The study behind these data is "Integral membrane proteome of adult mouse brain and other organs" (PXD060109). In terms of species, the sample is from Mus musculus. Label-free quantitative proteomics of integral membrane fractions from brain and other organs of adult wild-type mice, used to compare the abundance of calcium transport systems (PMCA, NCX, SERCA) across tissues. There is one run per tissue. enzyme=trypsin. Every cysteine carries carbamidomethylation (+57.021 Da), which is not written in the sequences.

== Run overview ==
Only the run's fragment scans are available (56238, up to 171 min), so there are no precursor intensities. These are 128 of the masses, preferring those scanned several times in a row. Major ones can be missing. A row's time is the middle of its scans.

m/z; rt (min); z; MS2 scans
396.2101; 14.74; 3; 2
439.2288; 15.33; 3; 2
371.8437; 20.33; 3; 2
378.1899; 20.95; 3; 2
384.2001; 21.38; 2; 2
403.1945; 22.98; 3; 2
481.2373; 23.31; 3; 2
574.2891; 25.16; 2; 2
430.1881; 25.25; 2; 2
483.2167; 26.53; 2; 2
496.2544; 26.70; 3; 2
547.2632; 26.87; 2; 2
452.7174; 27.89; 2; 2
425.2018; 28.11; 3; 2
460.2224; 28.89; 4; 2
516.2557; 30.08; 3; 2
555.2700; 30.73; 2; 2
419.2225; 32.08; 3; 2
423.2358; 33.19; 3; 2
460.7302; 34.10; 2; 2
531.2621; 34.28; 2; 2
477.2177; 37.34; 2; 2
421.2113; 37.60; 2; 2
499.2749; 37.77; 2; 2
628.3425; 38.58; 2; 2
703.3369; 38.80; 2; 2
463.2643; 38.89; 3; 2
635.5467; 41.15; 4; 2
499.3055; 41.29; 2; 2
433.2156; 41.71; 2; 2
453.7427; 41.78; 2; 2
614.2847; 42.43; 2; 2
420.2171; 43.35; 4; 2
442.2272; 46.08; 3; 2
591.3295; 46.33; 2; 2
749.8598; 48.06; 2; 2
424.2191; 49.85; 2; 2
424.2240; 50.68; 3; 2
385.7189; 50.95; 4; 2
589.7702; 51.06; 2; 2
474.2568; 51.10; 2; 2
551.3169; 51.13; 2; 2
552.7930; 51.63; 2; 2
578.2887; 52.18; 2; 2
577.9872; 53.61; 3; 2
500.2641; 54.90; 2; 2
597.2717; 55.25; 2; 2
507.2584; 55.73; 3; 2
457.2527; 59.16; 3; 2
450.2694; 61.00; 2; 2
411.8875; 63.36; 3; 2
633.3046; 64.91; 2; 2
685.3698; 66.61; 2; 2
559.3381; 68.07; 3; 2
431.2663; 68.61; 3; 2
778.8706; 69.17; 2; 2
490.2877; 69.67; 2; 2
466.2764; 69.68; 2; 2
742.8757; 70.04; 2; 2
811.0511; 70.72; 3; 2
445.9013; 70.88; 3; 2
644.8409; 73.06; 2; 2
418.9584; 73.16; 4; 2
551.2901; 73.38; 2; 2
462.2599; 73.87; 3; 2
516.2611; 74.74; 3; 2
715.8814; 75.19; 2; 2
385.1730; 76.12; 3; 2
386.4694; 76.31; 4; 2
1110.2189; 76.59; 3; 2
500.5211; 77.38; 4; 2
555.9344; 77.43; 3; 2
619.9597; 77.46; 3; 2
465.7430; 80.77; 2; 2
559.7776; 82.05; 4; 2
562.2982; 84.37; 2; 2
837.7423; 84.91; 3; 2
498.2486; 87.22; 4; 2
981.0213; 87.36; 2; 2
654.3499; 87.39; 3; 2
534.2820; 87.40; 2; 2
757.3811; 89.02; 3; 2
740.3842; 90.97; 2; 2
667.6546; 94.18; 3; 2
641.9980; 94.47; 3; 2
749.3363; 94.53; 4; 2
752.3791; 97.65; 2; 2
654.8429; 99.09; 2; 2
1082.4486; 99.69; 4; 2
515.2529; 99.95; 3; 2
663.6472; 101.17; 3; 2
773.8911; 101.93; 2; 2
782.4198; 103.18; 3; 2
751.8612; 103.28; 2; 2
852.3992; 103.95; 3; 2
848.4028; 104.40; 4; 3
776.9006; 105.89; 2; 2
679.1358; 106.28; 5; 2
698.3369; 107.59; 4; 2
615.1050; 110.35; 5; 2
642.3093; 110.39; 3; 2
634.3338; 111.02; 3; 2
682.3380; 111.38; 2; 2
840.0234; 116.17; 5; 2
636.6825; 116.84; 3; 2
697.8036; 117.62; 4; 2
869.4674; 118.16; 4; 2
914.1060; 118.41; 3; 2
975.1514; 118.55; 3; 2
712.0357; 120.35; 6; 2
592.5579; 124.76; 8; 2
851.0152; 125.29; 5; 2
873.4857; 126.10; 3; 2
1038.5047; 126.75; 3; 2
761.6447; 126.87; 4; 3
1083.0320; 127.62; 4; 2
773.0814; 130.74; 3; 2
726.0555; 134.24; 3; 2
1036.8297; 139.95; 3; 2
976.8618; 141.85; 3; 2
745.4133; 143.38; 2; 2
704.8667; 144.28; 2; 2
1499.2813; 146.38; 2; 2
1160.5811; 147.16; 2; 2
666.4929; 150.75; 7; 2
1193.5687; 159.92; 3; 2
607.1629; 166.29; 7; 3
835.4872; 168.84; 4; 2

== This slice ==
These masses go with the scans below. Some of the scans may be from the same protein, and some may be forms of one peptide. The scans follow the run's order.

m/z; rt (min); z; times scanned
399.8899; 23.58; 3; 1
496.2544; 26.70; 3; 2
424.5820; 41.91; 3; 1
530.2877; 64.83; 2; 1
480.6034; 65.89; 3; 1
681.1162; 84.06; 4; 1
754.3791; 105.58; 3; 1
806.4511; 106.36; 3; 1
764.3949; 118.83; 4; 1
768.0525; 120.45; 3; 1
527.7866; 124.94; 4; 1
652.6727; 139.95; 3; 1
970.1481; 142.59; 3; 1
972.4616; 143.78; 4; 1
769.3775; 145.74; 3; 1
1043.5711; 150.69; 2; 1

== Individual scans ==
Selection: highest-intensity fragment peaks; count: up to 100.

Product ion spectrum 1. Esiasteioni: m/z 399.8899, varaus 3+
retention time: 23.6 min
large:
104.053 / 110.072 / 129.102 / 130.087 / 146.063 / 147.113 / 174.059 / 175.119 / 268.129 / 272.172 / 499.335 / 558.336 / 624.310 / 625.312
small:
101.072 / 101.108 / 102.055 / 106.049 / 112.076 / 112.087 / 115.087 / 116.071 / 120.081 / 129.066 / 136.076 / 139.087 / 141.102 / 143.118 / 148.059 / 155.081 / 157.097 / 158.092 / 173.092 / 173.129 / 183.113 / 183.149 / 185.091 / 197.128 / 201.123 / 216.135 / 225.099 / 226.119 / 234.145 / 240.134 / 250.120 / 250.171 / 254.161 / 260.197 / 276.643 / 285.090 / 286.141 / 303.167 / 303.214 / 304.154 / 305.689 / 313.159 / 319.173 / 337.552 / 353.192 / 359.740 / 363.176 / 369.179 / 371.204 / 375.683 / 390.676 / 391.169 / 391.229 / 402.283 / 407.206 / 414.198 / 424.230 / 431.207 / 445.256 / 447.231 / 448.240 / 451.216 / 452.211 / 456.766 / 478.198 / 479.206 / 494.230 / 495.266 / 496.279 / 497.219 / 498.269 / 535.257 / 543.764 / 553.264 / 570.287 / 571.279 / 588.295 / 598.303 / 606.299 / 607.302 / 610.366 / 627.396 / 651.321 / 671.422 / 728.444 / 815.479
First choice: [Formyl]-EKPSTQPVKR (prob. 0.65) / EK[Formyl]PSTQPVKR (prob. 0.20)
Assigned peaks for the leading candidate: y1 = 175.12 | y2 = 303.21 | y3 = 402.28 | y4 = 499.34 | y4(2+) = 250.17 | y5 = 627.40 | y6 = 728.44 | y7 = 815.48 | y8(2+) = 456.77 | b2 = 286.14 | b5 = 571.28 | y1-NH3 = 158.09 | y5-NH3 = 610.37 | y5-NH3(2+) = 305.69 | b2-H2O = 268.13 | b4-H2O = 452.21 | b5-H2O = 553.26 | Q immonium = 101.07 | K immonium = 101.11 | E immonium = 102.06 | R-NH3 immonium = 112.09

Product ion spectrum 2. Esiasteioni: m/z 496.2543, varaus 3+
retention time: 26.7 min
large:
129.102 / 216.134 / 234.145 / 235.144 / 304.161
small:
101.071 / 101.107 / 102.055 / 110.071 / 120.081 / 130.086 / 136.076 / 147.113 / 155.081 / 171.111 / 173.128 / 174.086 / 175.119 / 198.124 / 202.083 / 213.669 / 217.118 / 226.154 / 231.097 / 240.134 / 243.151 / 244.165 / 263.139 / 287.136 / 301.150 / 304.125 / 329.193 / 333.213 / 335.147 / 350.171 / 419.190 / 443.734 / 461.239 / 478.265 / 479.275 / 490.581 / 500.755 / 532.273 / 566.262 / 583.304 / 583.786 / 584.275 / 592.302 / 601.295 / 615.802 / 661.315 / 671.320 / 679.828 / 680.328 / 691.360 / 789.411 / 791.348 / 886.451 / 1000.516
First choice: KQTENPKELDER (prob. 0.99)
Assigned peaks: y1 = 175.12 | y2 = 304.16 | y3 = 419.19 | y4 = 532.27 | y5 = 661.32 | y6 = 789.41 | y7(2+) = 443.73 | y8(2+) = 500.76 | y10(2+) = 615.80 | y11(2+) = 679.83 | b5 = 601.30 | b5(2+) = 301.15 | b10(2+) = 592.30 | y2-NH3 = 287.14 | y11-NH3(2+) = 671.32 | b2-NH3 = 240.13 | b2-H2O(2+) = 120.08 | b10-NH3(2+) = 583.79 | a1 = 101.11 | p-NH3(3+) = 490.58 | Q immonium = 101.07 | E immonium = 102.06 | y11(2+) isotope = 680.33

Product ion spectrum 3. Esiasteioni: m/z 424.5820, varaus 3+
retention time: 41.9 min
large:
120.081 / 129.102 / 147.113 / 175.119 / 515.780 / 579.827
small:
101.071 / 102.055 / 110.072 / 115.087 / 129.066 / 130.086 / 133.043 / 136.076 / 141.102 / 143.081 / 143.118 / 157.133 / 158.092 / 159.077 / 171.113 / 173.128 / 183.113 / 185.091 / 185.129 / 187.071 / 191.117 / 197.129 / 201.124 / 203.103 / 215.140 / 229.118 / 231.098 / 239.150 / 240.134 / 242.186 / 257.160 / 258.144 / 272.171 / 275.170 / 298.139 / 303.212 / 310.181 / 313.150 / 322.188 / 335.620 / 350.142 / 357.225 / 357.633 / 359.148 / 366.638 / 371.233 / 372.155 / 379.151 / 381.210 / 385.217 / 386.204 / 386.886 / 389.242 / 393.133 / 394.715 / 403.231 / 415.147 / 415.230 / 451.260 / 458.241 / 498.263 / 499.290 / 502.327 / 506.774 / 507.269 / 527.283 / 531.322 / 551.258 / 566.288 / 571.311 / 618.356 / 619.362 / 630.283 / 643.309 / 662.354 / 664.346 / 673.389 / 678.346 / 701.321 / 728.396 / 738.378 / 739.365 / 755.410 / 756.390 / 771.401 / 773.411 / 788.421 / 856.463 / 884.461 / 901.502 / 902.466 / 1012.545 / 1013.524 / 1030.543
First choice: LKEIDRELQK (prob. 0.99)
Assigned peaks: y1 = 147.11 | y2 = 275.17 | y5 = 673.39 | y6 = 788.42 | y6(2+) = 394.72 | y7 = 901.50 | y7(2+) = 451.26 | y8 = 1030.54 | y8(2+) = 515.78 | y9(2+) = 579.83 | y9(3+) = 386.89 | b2 = 242.19 | b3 = 371.23 | b8(2+) = 499.29 | y1-H2O = 129.10 | y1-NH3 = 130.09 | y2-H2O = 257.16 | y2-NH3 = 258.14 | y6-NH3 = 771.40 | y6-NH3(2+) = 386.20 | y8-H2O = 1012.55 | y8-NH3 = 1013.52 | y8-H2O(2+) = 506.77 | y8-NH3(2+) = 507.27 | y9-NH3(2+) = 571.31 | int IDR = 385.22 | Q immonium = 101.07 | E immonium = 102.06

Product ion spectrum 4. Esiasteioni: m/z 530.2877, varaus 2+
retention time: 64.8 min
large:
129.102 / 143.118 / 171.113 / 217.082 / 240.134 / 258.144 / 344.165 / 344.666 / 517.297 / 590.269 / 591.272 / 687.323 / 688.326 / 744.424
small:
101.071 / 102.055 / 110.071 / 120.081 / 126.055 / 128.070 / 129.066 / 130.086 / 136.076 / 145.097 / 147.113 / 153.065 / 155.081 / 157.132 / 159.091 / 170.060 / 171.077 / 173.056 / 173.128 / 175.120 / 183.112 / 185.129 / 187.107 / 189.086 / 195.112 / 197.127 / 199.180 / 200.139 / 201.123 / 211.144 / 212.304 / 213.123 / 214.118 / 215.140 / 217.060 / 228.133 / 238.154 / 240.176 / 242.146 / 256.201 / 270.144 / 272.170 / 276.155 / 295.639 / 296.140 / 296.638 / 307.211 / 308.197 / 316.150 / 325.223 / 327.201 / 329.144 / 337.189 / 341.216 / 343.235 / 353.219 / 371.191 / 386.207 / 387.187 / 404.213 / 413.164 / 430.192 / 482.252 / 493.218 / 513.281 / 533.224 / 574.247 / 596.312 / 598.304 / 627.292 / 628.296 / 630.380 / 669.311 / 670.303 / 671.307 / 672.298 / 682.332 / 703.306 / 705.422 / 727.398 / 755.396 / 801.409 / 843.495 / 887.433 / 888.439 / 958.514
First choice: TDVNILQEK (prob. 0.99)
Assigned peaks: y1 = 147.11 | y2 = 276.16 | y3 = 404.21 | y4 = 517.30 | y5 = 630.38 | y6 = 744.42 | y7 = 843.50 | y8 = 958.51 | b2 = 217.08 | b3 = 316.15 | b4 = 430.19 | y1-H2O = 129.10 | y1-NH3 = 130.09 | y2-H2O = 258.14 | y3-H2O = 386.21 | y3-NH3 = 387.19 | y6-NH3 = 727.40 | b4-NH3 = 413.16 | a2 = 189.09 | int VNI = 327.20 | int DVN = 329.14 | int NIL = 341.22 | int LQE = 371.19 | Q immonium = 101.07 | E immonium = 102.06
Probable second peptide in the scan: GLSLPPACSR, charge 2, m/z 529.28; its peaks: b2 = 171.11 | y1 = 175.12 | y4 = 493.22 | y5 = 590.27 | y6 = 687.32 | y8 = 887.43

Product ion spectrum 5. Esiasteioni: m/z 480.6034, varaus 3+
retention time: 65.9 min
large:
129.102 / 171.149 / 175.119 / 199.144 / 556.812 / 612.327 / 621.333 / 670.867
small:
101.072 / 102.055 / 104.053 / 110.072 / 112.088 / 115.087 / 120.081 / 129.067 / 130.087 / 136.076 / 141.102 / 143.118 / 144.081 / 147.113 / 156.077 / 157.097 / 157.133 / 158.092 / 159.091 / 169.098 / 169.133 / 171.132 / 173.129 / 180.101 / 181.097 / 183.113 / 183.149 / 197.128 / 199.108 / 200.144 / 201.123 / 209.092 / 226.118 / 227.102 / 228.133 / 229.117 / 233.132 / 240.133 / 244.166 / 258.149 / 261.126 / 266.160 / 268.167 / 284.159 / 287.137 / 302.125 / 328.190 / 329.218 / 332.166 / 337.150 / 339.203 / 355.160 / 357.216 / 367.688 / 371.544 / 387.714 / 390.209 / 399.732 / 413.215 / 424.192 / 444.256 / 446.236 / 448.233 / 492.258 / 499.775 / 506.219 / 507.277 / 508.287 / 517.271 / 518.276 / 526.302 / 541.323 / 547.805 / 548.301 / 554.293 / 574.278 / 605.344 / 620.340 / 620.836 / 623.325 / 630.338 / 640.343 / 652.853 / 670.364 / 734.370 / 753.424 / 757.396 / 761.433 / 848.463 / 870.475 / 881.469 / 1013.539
First choice: VVEPQISELNRR (prob. 0.99)
Assigned peaks: y1 = 175.12 | y6(2+) = 387.71 | y7(2+) = 444.26 | y8(2+) = 508.29 | y9(2+) = 556.81 | y9(3+) = 371.54 | y10(2+) = 621.33 | y11(2+) = 670.87 | b2 = 199.14 | b3 = 328.19 | y1-NH3 = 158.09 | y4-NH3 = 541.32 | y5-NH3 = 670.36 | y6-NH3 = 757.40 | y7-NH3 = 870.48 | y8-NH3(2+) = 499.78 | y9-H2O(2+) = 547.81 | y9-NH3(2+) = 548.30 | y10-H2O(2+) = 612.33 | a2 = 171.15 | int IS-CO = 173.13 | int IS-H2O = 183.11 | int EP-CO = 199.11 | int IS = 201.12 | int EP-H2O = 209.09 | int PQ = 226.12 | int EP = 227.10 | int LN = 228.13 | int VE = 229.12 | int EPQ-H2O = 337.15 | int PQI = 339.20 | int EPQ = 355.16 | Q immonium = 101.07 | E immonium = 102.06 | R-NH3 immonium = 112.09

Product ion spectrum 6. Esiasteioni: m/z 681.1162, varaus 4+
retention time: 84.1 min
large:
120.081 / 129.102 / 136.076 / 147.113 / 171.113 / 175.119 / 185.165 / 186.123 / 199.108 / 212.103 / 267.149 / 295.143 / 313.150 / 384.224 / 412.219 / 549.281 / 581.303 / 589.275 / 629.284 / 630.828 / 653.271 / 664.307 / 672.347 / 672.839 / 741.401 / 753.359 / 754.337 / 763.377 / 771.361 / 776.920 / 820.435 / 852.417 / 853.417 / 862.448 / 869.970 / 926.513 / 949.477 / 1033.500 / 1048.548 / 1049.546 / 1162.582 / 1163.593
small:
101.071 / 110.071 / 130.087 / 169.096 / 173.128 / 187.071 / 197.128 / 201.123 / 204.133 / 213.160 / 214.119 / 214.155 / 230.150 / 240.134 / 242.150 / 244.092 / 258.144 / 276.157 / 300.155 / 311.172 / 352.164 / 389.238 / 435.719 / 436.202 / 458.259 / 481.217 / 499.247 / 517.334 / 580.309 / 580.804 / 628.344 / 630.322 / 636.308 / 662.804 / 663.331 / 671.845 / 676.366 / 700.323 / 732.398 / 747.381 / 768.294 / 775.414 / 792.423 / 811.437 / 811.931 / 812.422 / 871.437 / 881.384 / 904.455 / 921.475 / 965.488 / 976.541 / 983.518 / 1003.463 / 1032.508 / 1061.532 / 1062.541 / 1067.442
First choice: QLNETGGAVLVSAPIRPEEQDKLEK (prob. 0.99)
Assigned peaks: y1 = 147.11 | y2 = 276.16 | y3 = 389.24 | y4 = 517.33 | y12(2+) = 741.40 | y13(2+) = 776.92 | y14(2+) = 820.44 | y15(2+) = 869.97 | y16(2+) = 926.51 | b2 = 242.15 | b7 = 700.32 | b8 = 771.36 | b10 = 983.52 | y1-H2O = 129.10 | y1-NH3 = 130.09 | y2-H2O = 258.14 | y9-H2O(2+) = 549.28 | y12-H2O(2+) = 732.40 | y14-H2O(2+) = 811.44 | b8-H2O = 753.36 | b8-NH3 = 754.34 | b9-H2O = 852.42 | a1 = 101.07 | a2 = 214.16
Probable second peptide in the scan: FFGEIDPSM[Oxidation]M[Oxidation]R, charge 2, m/z 681.30; its peaks: y1 = 175.12 | b2 = 295.14 | b3 = 352.16 | y5 = 653.27 | y7 = 881.38 | y9 = 1067.44

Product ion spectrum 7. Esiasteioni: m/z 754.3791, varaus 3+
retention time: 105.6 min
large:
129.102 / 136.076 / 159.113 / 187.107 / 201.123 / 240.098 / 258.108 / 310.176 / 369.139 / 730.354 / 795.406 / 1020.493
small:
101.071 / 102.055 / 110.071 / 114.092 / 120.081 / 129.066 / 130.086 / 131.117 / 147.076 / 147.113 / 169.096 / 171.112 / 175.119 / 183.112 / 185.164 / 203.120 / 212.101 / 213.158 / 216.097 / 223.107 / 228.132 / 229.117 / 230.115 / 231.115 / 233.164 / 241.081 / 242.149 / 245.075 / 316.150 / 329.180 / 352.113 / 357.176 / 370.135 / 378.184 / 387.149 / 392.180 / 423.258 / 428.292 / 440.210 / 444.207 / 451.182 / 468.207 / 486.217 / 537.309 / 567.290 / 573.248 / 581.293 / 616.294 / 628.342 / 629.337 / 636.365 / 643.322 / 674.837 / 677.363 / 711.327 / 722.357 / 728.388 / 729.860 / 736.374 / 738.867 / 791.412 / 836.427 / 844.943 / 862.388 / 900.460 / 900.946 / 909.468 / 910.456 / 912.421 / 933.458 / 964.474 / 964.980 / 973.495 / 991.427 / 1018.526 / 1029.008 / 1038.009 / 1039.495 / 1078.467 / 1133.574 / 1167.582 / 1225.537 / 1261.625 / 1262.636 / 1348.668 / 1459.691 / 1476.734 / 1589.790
First choice: SVEQEVIQSQLSHCVNLYK (prob. 0.99)
Assigned peaks: y1 = 147.11 | y2 = 310.18 | y3 = 423.26 | y4 = 537.31 | y5 = 636.37 | y7 = 933.46 | y8 = 1020.49 | y9 = 1133.57 | y9(2+) = 567.29 | y10 = 1261.63 | y11 = 1348.67 | y11(2+) = 674.84 | y12 = 1476.73 | y12(2+) = 738.87 | y13 = 1589.79 | y13(2+) = 795.41 | y14(2+) = 844.94 | y15(2+) = 909.47 | y16(2+) = 973.50 | y17(2+) = 1038.01 | b2 = 187.11 | b3 = 316.15 | b4 = 444.21 | b5 = 573.25 | y1-H2O = 129.10 | y1-NH3 = 130.09 | y2-NH3(2+) = 147.08 | y12-NH3 = 1459.69 | y12-H2O(2+) = 729.86 | y12-NH3(2+) = 730.35 | y14-NH3(2+) = 836.43 | y15-H2O(2+) = 900.46 | y15-NH3(2+) = 900.95 | y16-H2O(2+) = 964.47 | y16-NH3(2+) = 964.98 | y17-H2O(2+) = 1029.01 | b2-H2O = 169.10 | a2 = 159.11 | int LS-H2O = 183.11 | int VI-CO = 185.16 | int LS = 201.12 | int VI = 213.16 | int QS = 216.10 | int NL = 228.13 | int VE = 229.12 | int EQ-CO = 230.12 | int EQ-H2O = 240.10 | int IQ = 242.15 | int EQ = 258.11 | int IQS = 329.18 | int VEQ = 357.18 | int EQE-H2O = 369.14 | int EQE = 387.15 | int VEQE = 486.22 | Q immonium = 101.07 | E immonium = 102.06 | H immonium = 110.07 | Y immonium = 136.08 | y10 isotope = 1262.64

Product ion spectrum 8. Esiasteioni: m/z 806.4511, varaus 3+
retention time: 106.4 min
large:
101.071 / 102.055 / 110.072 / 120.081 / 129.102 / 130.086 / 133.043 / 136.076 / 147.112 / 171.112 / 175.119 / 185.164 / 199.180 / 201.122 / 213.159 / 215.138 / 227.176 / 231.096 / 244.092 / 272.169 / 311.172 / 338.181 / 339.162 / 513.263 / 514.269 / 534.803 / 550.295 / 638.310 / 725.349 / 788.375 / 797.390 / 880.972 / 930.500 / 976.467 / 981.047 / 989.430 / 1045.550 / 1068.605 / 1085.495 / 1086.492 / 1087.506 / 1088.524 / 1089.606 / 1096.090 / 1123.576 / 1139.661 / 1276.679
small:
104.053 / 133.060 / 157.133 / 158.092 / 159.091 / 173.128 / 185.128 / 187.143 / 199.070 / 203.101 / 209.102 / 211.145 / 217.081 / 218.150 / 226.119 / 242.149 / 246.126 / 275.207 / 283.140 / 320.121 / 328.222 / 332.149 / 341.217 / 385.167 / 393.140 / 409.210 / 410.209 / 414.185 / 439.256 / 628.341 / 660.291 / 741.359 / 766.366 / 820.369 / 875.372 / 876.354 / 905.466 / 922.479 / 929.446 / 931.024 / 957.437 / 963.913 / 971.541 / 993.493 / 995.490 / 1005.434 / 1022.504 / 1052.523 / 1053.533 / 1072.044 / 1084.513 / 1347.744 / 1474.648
First choice: LLTETVNSVIAHAPPSAQEALKK (prob. 0.99)
Assigned peaks: y1 = 147.11 | y2 = 275.21 | y9 = 971.54 | y10 = 1068.61 | y10(2+) = 534.80 | y11 = 1139.66 | y12 = 1276.68 | y13 = 1347.74 | y17(2+) = 880.97 | y19(2+) = 981.05 | y20(2+) = 1045.55 | y21(2+) = 1096.09 | b2 = 227.18 | b3 = 328.22 | y1-H2O = 129.10 | y1-NH3 = 130.09 | b4-H2O = 439.26 | a2 = 199.18 | Q immonium = 101.07 | E immonium = 102.06 | H immonium = 110.07
Probable second peptide in the scan: MTVAHMWFDNQIHEADTTEDQSGATFDK, charge 4, m/z 807.10; its peaks: y3 = 409.21 | y6 = 638.31 | y7 = 725.35 | b12 = 1474.65

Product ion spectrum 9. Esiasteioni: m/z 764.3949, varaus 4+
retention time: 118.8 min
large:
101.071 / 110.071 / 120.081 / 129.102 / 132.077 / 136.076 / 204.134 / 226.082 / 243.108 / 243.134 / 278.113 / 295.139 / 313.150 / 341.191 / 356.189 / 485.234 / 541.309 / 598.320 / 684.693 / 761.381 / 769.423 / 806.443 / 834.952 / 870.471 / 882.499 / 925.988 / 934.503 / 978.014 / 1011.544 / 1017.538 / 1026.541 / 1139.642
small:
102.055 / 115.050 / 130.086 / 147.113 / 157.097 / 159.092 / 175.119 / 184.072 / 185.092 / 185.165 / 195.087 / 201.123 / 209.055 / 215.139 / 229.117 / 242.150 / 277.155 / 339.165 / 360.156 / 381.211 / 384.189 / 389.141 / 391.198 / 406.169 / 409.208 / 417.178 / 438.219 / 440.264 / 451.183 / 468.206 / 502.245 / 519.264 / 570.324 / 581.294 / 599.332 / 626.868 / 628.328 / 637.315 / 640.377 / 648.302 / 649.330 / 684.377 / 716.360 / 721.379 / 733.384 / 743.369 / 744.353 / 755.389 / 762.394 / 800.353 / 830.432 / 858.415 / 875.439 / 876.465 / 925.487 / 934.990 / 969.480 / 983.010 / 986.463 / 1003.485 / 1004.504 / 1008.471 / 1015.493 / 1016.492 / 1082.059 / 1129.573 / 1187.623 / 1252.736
First choice: NQLEIYNQPSQAGPFDIKEIEVTVHGK (prob. 0.99)
Assigned peaks: y1 = 147.11 | y2 = 204.13 | y3 = 341.19 | y4 = 440.26 | y5 = 541.31 | y6 = 640.38 | y7 = 769.42 | y8 = 882.50 | y9 = 1011.54 | y10 = 1139.64 | y10(2+) = 570.32 | y11 = 1252.74 | y11(2+) = 626.87 | y12(2+) = 684.38 | y14(2+) = 806.44 | y15(2+) = 834.95 | y16(2+) = 870.47 | y17(2+) = 934.50 | y18(2+) = 978.01 | y19(2+) = 1026.54 | y19(3+) = 684.69 | b2 = 243.11 | b3 = 356.19 | b4 = 485.23 | b5 = 598.32 | b6 = 761.38 | b8 = 1003.49 | y1-H2O = 129.10 | y1-NH3 = 130.09 | y17-H2O(2+) = 925.49 | y17-NH3(2+) = 925.99 | y19-H2O(2+) = 1017.54 | y20-NH3(2+) = 1082.06 | b2-NH3 = 226.08 | b3-NH3 = 339.17 | b4-NH3 = 468.21 | b5-NH3 = 581.29 | b6-H2O = 743.37 | b6-NH3 = 744.35 | b8-NH3 = 986.46 | a6 = 733.38 | int PS-CO = 157.10 | int PS = 185.09 | int HG = 195.09 | int VT = 201.12 | int LE-CO = 215.14 | int DI = 229.12 | int QL = 242.15 | int LE = 243.13 | int IY = 277.16 | int YN = 278.11 | int QPS-H2O = 295.14 | int QPS = 313.15 | int PFD = 360.16 | int PSQA = 384.19 | int IYN = 391.20 | int YNQ = 406.17 | int GPFD = 417.18 | Q immonium = 101.07 | E immonium = 102.06 | H immonium = 110.07 | F immonium = 120.08 | Y immonium = 136.08

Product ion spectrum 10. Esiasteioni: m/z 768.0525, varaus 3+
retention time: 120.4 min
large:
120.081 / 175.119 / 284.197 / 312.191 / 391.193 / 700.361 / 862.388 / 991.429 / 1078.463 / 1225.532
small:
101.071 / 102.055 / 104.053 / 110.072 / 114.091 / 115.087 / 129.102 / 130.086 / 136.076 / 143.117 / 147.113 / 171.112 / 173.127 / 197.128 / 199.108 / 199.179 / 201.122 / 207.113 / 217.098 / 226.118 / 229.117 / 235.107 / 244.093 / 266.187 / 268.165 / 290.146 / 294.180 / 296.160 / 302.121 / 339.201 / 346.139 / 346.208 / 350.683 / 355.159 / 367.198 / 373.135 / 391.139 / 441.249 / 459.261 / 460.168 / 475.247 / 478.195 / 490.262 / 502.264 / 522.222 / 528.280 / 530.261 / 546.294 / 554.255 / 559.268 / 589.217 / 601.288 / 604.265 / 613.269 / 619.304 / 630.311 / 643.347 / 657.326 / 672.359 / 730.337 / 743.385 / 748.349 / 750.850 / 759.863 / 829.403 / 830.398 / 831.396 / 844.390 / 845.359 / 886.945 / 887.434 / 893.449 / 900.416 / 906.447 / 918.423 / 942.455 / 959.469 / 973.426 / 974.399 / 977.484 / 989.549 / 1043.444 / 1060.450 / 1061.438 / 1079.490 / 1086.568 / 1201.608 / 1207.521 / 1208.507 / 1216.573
First choice: [Gln->pyro-Glu]-QLAAYITDKVDAAQMPQEAQK (prob. 0.90)
Assigned peaks: y1 = 147.11 | y3 = 346.21 | y4 = 475.25 | y6 = 700.36 | y6(2+) = 350.68 | y7 = 831.40 | y8 = 959.47 | y11 = 1216.57 | y15(2+) = 830.40 | y16(2+) = 886.95 | b3 = 296.16 | b4 = 367.20 | b5 = 530.26 | b6 = 643.35 | b10 = 1086.57 | b11 = 1201.61 | b13(2+) = 672.36 | y1-H2O = 129.10 | y1-NH3 = 130.09 | b2-H2O = 207.11 | a2 = 197.13 | a3 = 268.17 | a4 = 339.20 | a5 = 502.26 | Q immonium = 101.07 | E immonium = 102.06 | M immonium = 104.05 | Y immonium = 136.08

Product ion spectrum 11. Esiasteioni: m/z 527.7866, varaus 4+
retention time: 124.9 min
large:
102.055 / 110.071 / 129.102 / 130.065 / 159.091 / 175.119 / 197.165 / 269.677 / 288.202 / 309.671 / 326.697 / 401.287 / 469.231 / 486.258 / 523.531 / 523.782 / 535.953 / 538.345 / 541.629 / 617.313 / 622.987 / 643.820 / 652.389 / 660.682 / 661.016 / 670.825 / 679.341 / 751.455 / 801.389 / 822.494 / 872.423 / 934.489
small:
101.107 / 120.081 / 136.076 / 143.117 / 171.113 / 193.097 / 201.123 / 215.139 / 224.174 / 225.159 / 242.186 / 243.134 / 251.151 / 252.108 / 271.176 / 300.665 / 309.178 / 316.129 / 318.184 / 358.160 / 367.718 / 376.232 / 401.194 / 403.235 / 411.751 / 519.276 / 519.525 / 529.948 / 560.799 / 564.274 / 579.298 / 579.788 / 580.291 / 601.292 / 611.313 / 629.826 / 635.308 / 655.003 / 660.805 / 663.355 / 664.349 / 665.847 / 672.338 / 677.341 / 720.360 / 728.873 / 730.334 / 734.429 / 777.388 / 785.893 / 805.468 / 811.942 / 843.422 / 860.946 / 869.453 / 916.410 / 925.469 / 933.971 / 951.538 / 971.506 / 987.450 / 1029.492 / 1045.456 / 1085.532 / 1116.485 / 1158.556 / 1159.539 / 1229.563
First choice: KLEDLRSEWEAVNHLLR (prob. 0.99)
Assigned peaks: y1 = 175.12 | y2 = 288.20 | y3 = 401.29 | y4 = 538.35 | y4(2+) = 269.68 | y5 = 652.39 | y5(2+) = 326.70 | y6 = 751.46 | y6(2+) = 376.23 | y7 = 822.49 | y7(2+) = 411.75 | y8 = 951.54 | y11(2+) = 677.34 | y13(2+) = 811.94 | y13(3+) = 541.63 | y14(2+) = 869.45 | y15(2+) = 933.97 | y15(3+) = 622.99 | y16(3+) = 660.68 | b2 = 242.19 | b4 = 486.26 | b8 = 971.51 | b9(2+) = 579.30 | b10(2+) = 643.82 | b11(2+) = 679.34 | b12(2+) = 728.87 | b13(2+) = 785.89 | y2-NH3 = 271.18 | y5-NH3(2+) = 318.18 | y6-NH3 = 734.43 | y6-NH3(2+) = 367.72 | y7-NH3 = 805.47 | y7-NH3(2+) = 403.24 | y9-NH3(2+) = 560.80 | y14-NH3(2+) = 860.95 | y15-NH3(2+) = 925.47 | b2-H2O = 224.17 | b2-NH3 = 225.16 | b4-NH3 = 469.23 | b10-NH3(2+) = 635.31 | b11-NH3(2+) = 670.83 | b12-NH3(2+) = 720.36 | b13-NH3(2+) = 777.39 | a1 = 101.11 | p-NH3(4+) = 523.53 | int AV-CO = 143.12 | int AV = 171.11 | int LE-CO = 215.14 | int LE = 243.13 | int HL = 251.15 | int NH = 252.11 | int EW = 316.13 | int LED = 358.16 | E immonium = 102.06 | H immonium = 110.07 | W immonium = 159.09 | p-NH3(4+) isotope = 523.78 | y16(3+) isotope = 661.02

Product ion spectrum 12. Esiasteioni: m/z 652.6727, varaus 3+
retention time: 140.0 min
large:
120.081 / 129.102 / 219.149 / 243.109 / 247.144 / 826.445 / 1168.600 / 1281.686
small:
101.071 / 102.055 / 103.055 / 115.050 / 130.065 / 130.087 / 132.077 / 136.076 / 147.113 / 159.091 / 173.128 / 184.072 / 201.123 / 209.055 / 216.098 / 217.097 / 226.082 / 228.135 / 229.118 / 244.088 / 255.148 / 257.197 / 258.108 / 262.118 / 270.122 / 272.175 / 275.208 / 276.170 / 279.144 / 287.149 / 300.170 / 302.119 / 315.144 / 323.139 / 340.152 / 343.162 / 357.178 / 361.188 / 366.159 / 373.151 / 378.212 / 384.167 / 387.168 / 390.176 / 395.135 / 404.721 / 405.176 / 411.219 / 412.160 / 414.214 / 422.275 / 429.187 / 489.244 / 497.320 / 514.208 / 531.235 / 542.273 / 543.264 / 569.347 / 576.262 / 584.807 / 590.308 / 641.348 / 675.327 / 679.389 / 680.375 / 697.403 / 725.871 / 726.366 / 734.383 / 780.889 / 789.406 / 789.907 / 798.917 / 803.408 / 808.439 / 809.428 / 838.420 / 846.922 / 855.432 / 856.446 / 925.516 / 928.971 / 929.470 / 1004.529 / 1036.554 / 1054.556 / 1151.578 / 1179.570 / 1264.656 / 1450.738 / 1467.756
First choice: VFNQWLNEVEQFFKK (prob. 0.99)
Assigned peaks: y1 = 147.11 | y2 = 275.21 | y3 = 422.28 | y4 = 569.35 | y5 = 697.40 | y6 = 826.45 | y7 = 925.52 | y8 = 1054.56 | y9 = 1168.60 | y9(2+) = 584.81 | y10 = 1281.69 | y10(2+) = 641.35 | y11 = 1467.76 | y11(2+) = 734.38 | y13(2+) = 855.43 | y14(2+) = 928.97 | b2 = 247.14 | b3 = 361.19 | b4 = 489.24 | b5 = 675.33 | y1-H2O = 129.10 | y1-NH3 = 130.09 | y2-H2O = 257.20 | y5-NH3 = 680.38 | y6-H2O = 808.44 | y6-NH3 = 809.43 | y6-H2O(2+) = 404.72 | y8-H2O = 1036.55 | y9-NH3 = 1151.58 | y10-NH3 = 1264.66 | y11-NH3 = 1450.74 | y11-NH3(2+) = 725.87 | y12-H2O(2+) = 789.41 | y12-NH3(2+) = 789.91 | y13-NH3(2+) = 846.92 | a2 = 219.15 | int EV-CO = 201.12 | int LN = 228.14 | int EV = 229.12 | int NQ = 243.11 | int EQ = 258.11 | int FN = 262.12 | int WL-CO = 272.18 | int FK = 276.17 | int QW-CO = 287.15 | int WL = 300.17 | int QW = 315.14 | int NEV = 343.16 | int LNE = 357.18 | int EQF-H2O = 387.17 | int FNQ = 390.18 | int EQF = 405.18 | int WLN = 414.21 | int NQW = 429.19 | int NQWL = 542.27 | Q immonium = 101.07 | E immonium = 102.06 | F immonium = 120.08 | W immonium = 159.09 | y14(2+) isotope = 929.47

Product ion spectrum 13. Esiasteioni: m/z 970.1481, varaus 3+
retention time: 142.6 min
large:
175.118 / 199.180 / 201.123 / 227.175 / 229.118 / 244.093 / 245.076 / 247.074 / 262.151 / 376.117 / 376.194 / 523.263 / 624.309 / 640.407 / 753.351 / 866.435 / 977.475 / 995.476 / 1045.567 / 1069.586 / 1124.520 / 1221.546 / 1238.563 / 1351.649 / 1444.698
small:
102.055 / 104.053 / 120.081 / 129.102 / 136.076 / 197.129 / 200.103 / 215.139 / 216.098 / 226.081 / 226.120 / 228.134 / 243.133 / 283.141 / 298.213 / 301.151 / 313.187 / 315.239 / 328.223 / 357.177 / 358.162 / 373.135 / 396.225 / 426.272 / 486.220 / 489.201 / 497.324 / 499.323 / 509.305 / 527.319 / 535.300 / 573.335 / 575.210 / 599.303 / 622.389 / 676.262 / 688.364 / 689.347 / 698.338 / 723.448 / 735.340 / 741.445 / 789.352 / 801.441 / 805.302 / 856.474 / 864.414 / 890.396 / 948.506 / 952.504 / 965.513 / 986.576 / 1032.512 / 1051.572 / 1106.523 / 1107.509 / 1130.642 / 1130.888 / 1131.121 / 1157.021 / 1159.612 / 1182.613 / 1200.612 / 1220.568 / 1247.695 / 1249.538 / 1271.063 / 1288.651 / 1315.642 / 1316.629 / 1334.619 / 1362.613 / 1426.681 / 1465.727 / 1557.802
First choice: LLAQTLTDGGVMDELINEELETFNSR (prob. 0.99)
Assigned peaks: y1 = 175.12 | y2 = 262.15 | y3 = 376.19 | y4 = 523.26 | y5 = 624.31 | y6 = 753.35 | y7 = 866.44 | y8 = 995.48 | y9 = 1124.52 | y10 = 1238.56 | y11 = 1351.65 | b2 = 227.18 | b3 = 298.21 | b4 = 426.27 | b5 = 527.32 | b6 = 640.41 | b7 = 741.45 | b8 = 856.47 | b11 = 1069.59 | b13 = 1315.64 | b14 = 1444.70 | y6-H2O = 735.34 | y8-H2O = 977.48 | y10-NH3 = 1221.55 | y11-NH3 = 1334.62 | b5-H2O = 509.31 | b6-H2O = 622.39 | b10-H2O = 952.50 | b11-H2O = 1051.57 | b12-H2O = 1182.61 | b14-H2O = 1426.68 | a2 = 199.18 | a5 = 499.32 | int TL-H2O = 197.13 | int AQ = 200.10 | int TL = 215.14 | int NE-CO = 216.10 | int NE-H2O = 226.08 | int IN = 228.13 | int EL = 243.13 | int NE = 244.09 | int DE = 245.08 | int MD = 247.07 | int AQT-H2O = 283.14 | int AQT = 301.15 | int LAQ = 313.19 | int INE = 357.18 | int DEL = 358.16 | int NEE = 373.14 | int MDE = 376.12 | int INEE = 486.22 | int MDEL = 489.20 | E immonium = 102.06 | M immonium = 104.05 | F immonium = 120.08

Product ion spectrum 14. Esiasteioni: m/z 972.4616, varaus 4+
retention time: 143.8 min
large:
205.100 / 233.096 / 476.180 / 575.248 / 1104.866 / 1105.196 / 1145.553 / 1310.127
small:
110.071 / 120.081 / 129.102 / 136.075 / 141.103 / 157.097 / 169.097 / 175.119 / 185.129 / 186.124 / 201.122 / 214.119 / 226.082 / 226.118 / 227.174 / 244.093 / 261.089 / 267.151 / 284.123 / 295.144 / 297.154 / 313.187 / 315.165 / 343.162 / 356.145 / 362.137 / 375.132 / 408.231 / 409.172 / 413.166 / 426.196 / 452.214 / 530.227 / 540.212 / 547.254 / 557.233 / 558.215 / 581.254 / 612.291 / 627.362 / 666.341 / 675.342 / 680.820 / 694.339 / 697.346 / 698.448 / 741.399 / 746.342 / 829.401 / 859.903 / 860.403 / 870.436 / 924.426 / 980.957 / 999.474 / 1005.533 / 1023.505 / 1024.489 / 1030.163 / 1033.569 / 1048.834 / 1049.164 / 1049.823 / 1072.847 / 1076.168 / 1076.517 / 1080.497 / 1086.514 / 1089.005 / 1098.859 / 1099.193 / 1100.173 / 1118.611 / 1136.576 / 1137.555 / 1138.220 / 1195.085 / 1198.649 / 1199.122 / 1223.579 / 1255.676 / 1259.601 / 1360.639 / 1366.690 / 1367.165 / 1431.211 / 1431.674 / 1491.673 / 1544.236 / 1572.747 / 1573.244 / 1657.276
First choice: TMENVPAGPEEITEVLESLENLMHHSEENPNQIR (prob. 0.99)
Assigned peaks: y1 = 175.12 | y5 = 627.36 | y6 = 741.40 | y7 = 870.44 | y9 = 1086.51 | y10 = 1223.58 | y10(2+) = 612.29 | y11 = 1360.64 | y11(2+) = 680.82 | y12 = 1491.67 | y12(2+) = 746.34 | y14(2+) = 859.90 | y15(2+) = 924.43 | y17(2+) = 1024.49 | y18(2+) = 1089.01 | y19(2+) = 1145.55 | y20(2+) = 1195.09 | y21(2+) = 1259.60 | y22(2+) = 1310.13 | y26(2+) = 1544.24 | y27(2+) = 1572.75 | y27(3+) = 1048.83 | y29(3+) = 1104.87 | b2 = 233.10 | b3 = 362.14 | b4 = 476.18 | b5 = 575.25 | y18-NH3(2+) = 1080.50 | b5-H2O = 557.23 | a2 = 205.10 | a5 = 547.25 | int PA-CO = 141.10 | int PA = 169.10 | int NV-CO = 186.12 | int SL = 201.12 | int NV = 214.12 | int EN-H2O = 226.08 | int PAG = 226.12 | int EN = 244.09 | int ME = 261.09 | int GPE = 284.12 | int ENV = 343.16 | int PEE = 356.15 | int MEN = 375.13 | int GPEE = 413.17 | int PAGPE = 452.21 | int PAGPEE = 581.25 | H immonium = 110.07 | y14(2+) isotope = 860.40 | y27(3+) isotope = 1049.16 | y29(3+) isotope = 1105.20 | y27(2+) isotope = 1573.24

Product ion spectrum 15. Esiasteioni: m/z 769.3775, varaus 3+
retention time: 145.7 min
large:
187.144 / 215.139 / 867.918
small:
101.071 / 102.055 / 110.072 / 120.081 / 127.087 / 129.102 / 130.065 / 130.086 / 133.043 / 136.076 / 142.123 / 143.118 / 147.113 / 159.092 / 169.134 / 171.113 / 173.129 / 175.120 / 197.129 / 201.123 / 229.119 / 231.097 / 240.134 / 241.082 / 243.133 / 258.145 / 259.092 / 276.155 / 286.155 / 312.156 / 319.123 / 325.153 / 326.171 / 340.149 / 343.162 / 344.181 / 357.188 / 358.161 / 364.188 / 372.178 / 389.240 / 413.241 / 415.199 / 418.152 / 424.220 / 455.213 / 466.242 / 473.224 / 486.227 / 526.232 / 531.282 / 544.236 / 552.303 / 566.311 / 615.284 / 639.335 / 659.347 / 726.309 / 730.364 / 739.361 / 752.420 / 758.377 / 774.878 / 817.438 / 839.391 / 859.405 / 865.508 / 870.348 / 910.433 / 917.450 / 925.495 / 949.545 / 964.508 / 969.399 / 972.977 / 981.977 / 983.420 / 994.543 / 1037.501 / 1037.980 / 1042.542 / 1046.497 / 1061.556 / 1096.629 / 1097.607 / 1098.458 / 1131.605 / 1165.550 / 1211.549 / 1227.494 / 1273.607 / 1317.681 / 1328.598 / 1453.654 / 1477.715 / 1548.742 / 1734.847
First choice: TLEEVWACWHELLSYLEK (prob. 0.99)
Assigned peaks: y1 = 147.11 | y2 = 276.16 | y3 = 389.24 | y4 = 552.30 | y5 = 639.34 | y6 = 752.42 | y7 = 865.51 | y8 = 994.54 | y9 = 1131.61 | y9(2+) = 566.31 | y10 = 1317.68 | y10(2+) = 659.35 | y11 = 1477.72 | y11(2+) = 739.36 | y12 = 1548.74 | y12(2+) = 774.88 | y13 = 1734.85 | y13(2+) = 867.92 | y14(2+) = 917.45 | y15(2+) = 981.98 | y16(2+) = 1046.50 | b2 = 215.14 | b3 = 344.18 | b4 = 473.22 | b6 = 758.38 | y1-H2O = 129.10 | y1-NH3 = 130.09 | y2-H2O = 258.15 | y11-H2O(2+) = 730.36 | y13-NH3(2+) = 859.41 | y15-H2O(2+) = 972.98 | y16-H2O(2+) = 1037.50 | y16-NH3(2+) = 1037.98 | b2-H2O = 197.13 | b3-H2O = 326.17 | b4-H2O = 455.21 | a2 = 187.14 | int LS-CO = 173.13 | int LS = 201.12 | int EV = 229.12 | int EE-CO = 231.10 | int EE-H2O = 241.08 | int LE = 243.13 | int EE = 259.09 | int VW = 286.16 | int EEV-H2O = 340.15 | int EEV = 358.16 | int LSY = 364.19 | int LEE = 372.18 | int EVW = 415.20 | int WAC = 418.15 | int EEVW = 544.24 | E immonium = 102.06 | H immonium = 110.07 | C(cam) immonium = 133.04 | Y immonium = 136.08 | W immonium = 159.09

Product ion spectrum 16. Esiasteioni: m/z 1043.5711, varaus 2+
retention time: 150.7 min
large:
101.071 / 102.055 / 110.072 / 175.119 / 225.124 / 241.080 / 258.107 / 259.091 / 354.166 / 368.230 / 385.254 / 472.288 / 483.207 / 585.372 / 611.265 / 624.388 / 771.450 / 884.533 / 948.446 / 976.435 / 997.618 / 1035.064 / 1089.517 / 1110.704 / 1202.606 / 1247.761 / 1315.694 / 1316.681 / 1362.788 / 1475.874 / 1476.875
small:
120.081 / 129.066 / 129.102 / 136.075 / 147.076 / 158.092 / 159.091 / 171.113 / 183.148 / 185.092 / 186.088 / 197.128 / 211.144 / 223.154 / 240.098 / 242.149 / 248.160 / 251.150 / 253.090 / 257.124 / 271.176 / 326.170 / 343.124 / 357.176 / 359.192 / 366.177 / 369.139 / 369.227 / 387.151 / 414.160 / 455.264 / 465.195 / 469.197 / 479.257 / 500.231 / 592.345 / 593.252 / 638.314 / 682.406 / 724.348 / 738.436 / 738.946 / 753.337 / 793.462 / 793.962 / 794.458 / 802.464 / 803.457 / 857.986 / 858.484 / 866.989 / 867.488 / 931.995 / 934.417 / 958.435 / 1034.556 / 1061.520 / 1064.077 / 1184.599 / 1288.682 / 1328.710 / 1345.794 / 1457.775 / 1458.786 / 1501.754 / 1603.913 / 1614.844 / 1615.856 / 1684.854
First choice: [Gln->pyro-Glu]-QLEEQLDHLLLWLSPIR (prob. 0.99)
Assigned peaks: y1 = 175.12 | y3 = 385.25 | y4 = 472.29 | y5 = 585.37 | y6 = 771.45 | y7 = 884.53 | y8 = 997.62 | y9 = 1110.70 | y10 = 1247.76 | y10(2+) = 624.39 | y11 = 1362.79 | y12 = 1475.87 | y12(2+) = 738.44 | y13 = 1603.91 | y13(2+) = 802.46 | y14(2+) = 866.99 | b2 = 225.12 | b3 = 354.17 | b4 = 483.21 | b5 = 611.27 | b6 = 724.35 | b8 = 976.44 | b9 = 1089.52 | b10 = 1202.61 | b11 = 1315.69 | b12 = 1501.75 | b13 = 1614.84 | y1-NH3 = 158.09 | y2-NH3 = 271.18 | y3-NH3 = 368.23 | y4-NH3 = 455.26 | y13-H2O(2+) = 793.46 | y13-NH3(2+) = 793.96 | y14-H2O(2+) = 857.99 | y14-NH3(2+) = 858.48 | b4-H2O = 465.20 | b5-H2O = 593.25 | b8-H2O = 958.44 | b10-H2O = 1184.60 | b14-NH3 = 1684.85 | a2 = 197.13 | a3 = 326.17 | a8 = 948.45 | a9 = 1061.52 | p-H2O(2+) = 1034.56 | p-NH3(2+) = 1035.06 | int PI-CO = 183.15 | int SP = 185.09 | int PI = 211.14 | int HL-CO = 223.15 | int EQ-H2O = 240.10 | int EE-H2O = 241.08 | int QL = 242.15 | int HL = 251.15 | int EQ = 258.11 | int EE = 259.09 | int QLD = 357.18 | int LDH = 366.18 | int EEQ-H2O = 369.14 | int EEQ = 387.15 | int LDHL = 479.26 | int LEEQ = 500.23 | Q immonium = 101.07 | E immonium = 102.06 | H immonium = 110.07 | W immonium = 159.09 | y13-NH3(2+) isotope = 794.46 | y14(2+) isotope = 867.49 | y12 isotope = 1476.88 | b13 isotope = 1615.86

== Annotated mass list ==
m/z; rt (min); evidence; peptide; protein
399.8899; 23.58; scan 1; [Formyl]-EKPSTQPVKR (site uncertain); Dmd
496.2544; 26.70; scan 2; KQTENPKELDER; Dmd
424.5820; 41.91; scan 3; LKEIDRELQK; Dmd
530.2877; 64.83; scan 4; TDVNILQEK; Dmd
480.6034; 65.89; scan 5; VVEPQISELNRR; Dmd
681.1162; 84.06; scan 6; QLNETGGAVLVSAPIRPEEQDKLEK; Dmd
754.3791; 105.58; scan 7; SVEQEVIQSQLSHCVNLYK; Dmd
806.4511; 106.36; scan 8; LLTETVNSVIAHAPPSAQEALKK; Dmd
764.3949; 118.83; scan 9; NQLEIYNQPSQAGPFDIKEIEVTVHGK; Dmd
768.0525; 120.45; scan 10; [Gln->pyro-Glu]-QLAAYITDKVDAAQMPQEAQK; Dmd
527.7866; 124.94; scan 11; KLEDLRSEWEAVNHLLR; Dmd
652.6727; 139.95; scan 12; VFNQWLNEVEQFFKK; Dmd
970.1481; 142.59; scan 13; LLAQTLTDGGVMDELINEELETFNSR; Dmd
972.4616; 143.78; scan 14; TMENVPAGPEEITEVLESLENLMHHSEENPNQIR; Dmd
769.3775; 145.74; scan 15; TLEEVWACWHELLSYLEK; Dmd
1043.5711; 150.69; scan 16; [Gln->pyro-Glu]-QLEEQLDHLLLWLSPIR; Dmd

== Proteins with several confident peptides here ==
- Scans 1, 2, 3, 4, 5, 6, 7, 8, 9, 10, 11, 12, 13, 14, 15 and 16: 16 peptides of Dystrophin (Dmd, P11531). These scans cover residues 1218-1240, 1262-1279, 1293-1352, 1394-1414, 1494-1512, 1535-1546, 1754-1765, 1914-1923, 2117-2131, 2178-2186, 2269-2293, 2325-2368 and 2385-2411 of its 3678 residues.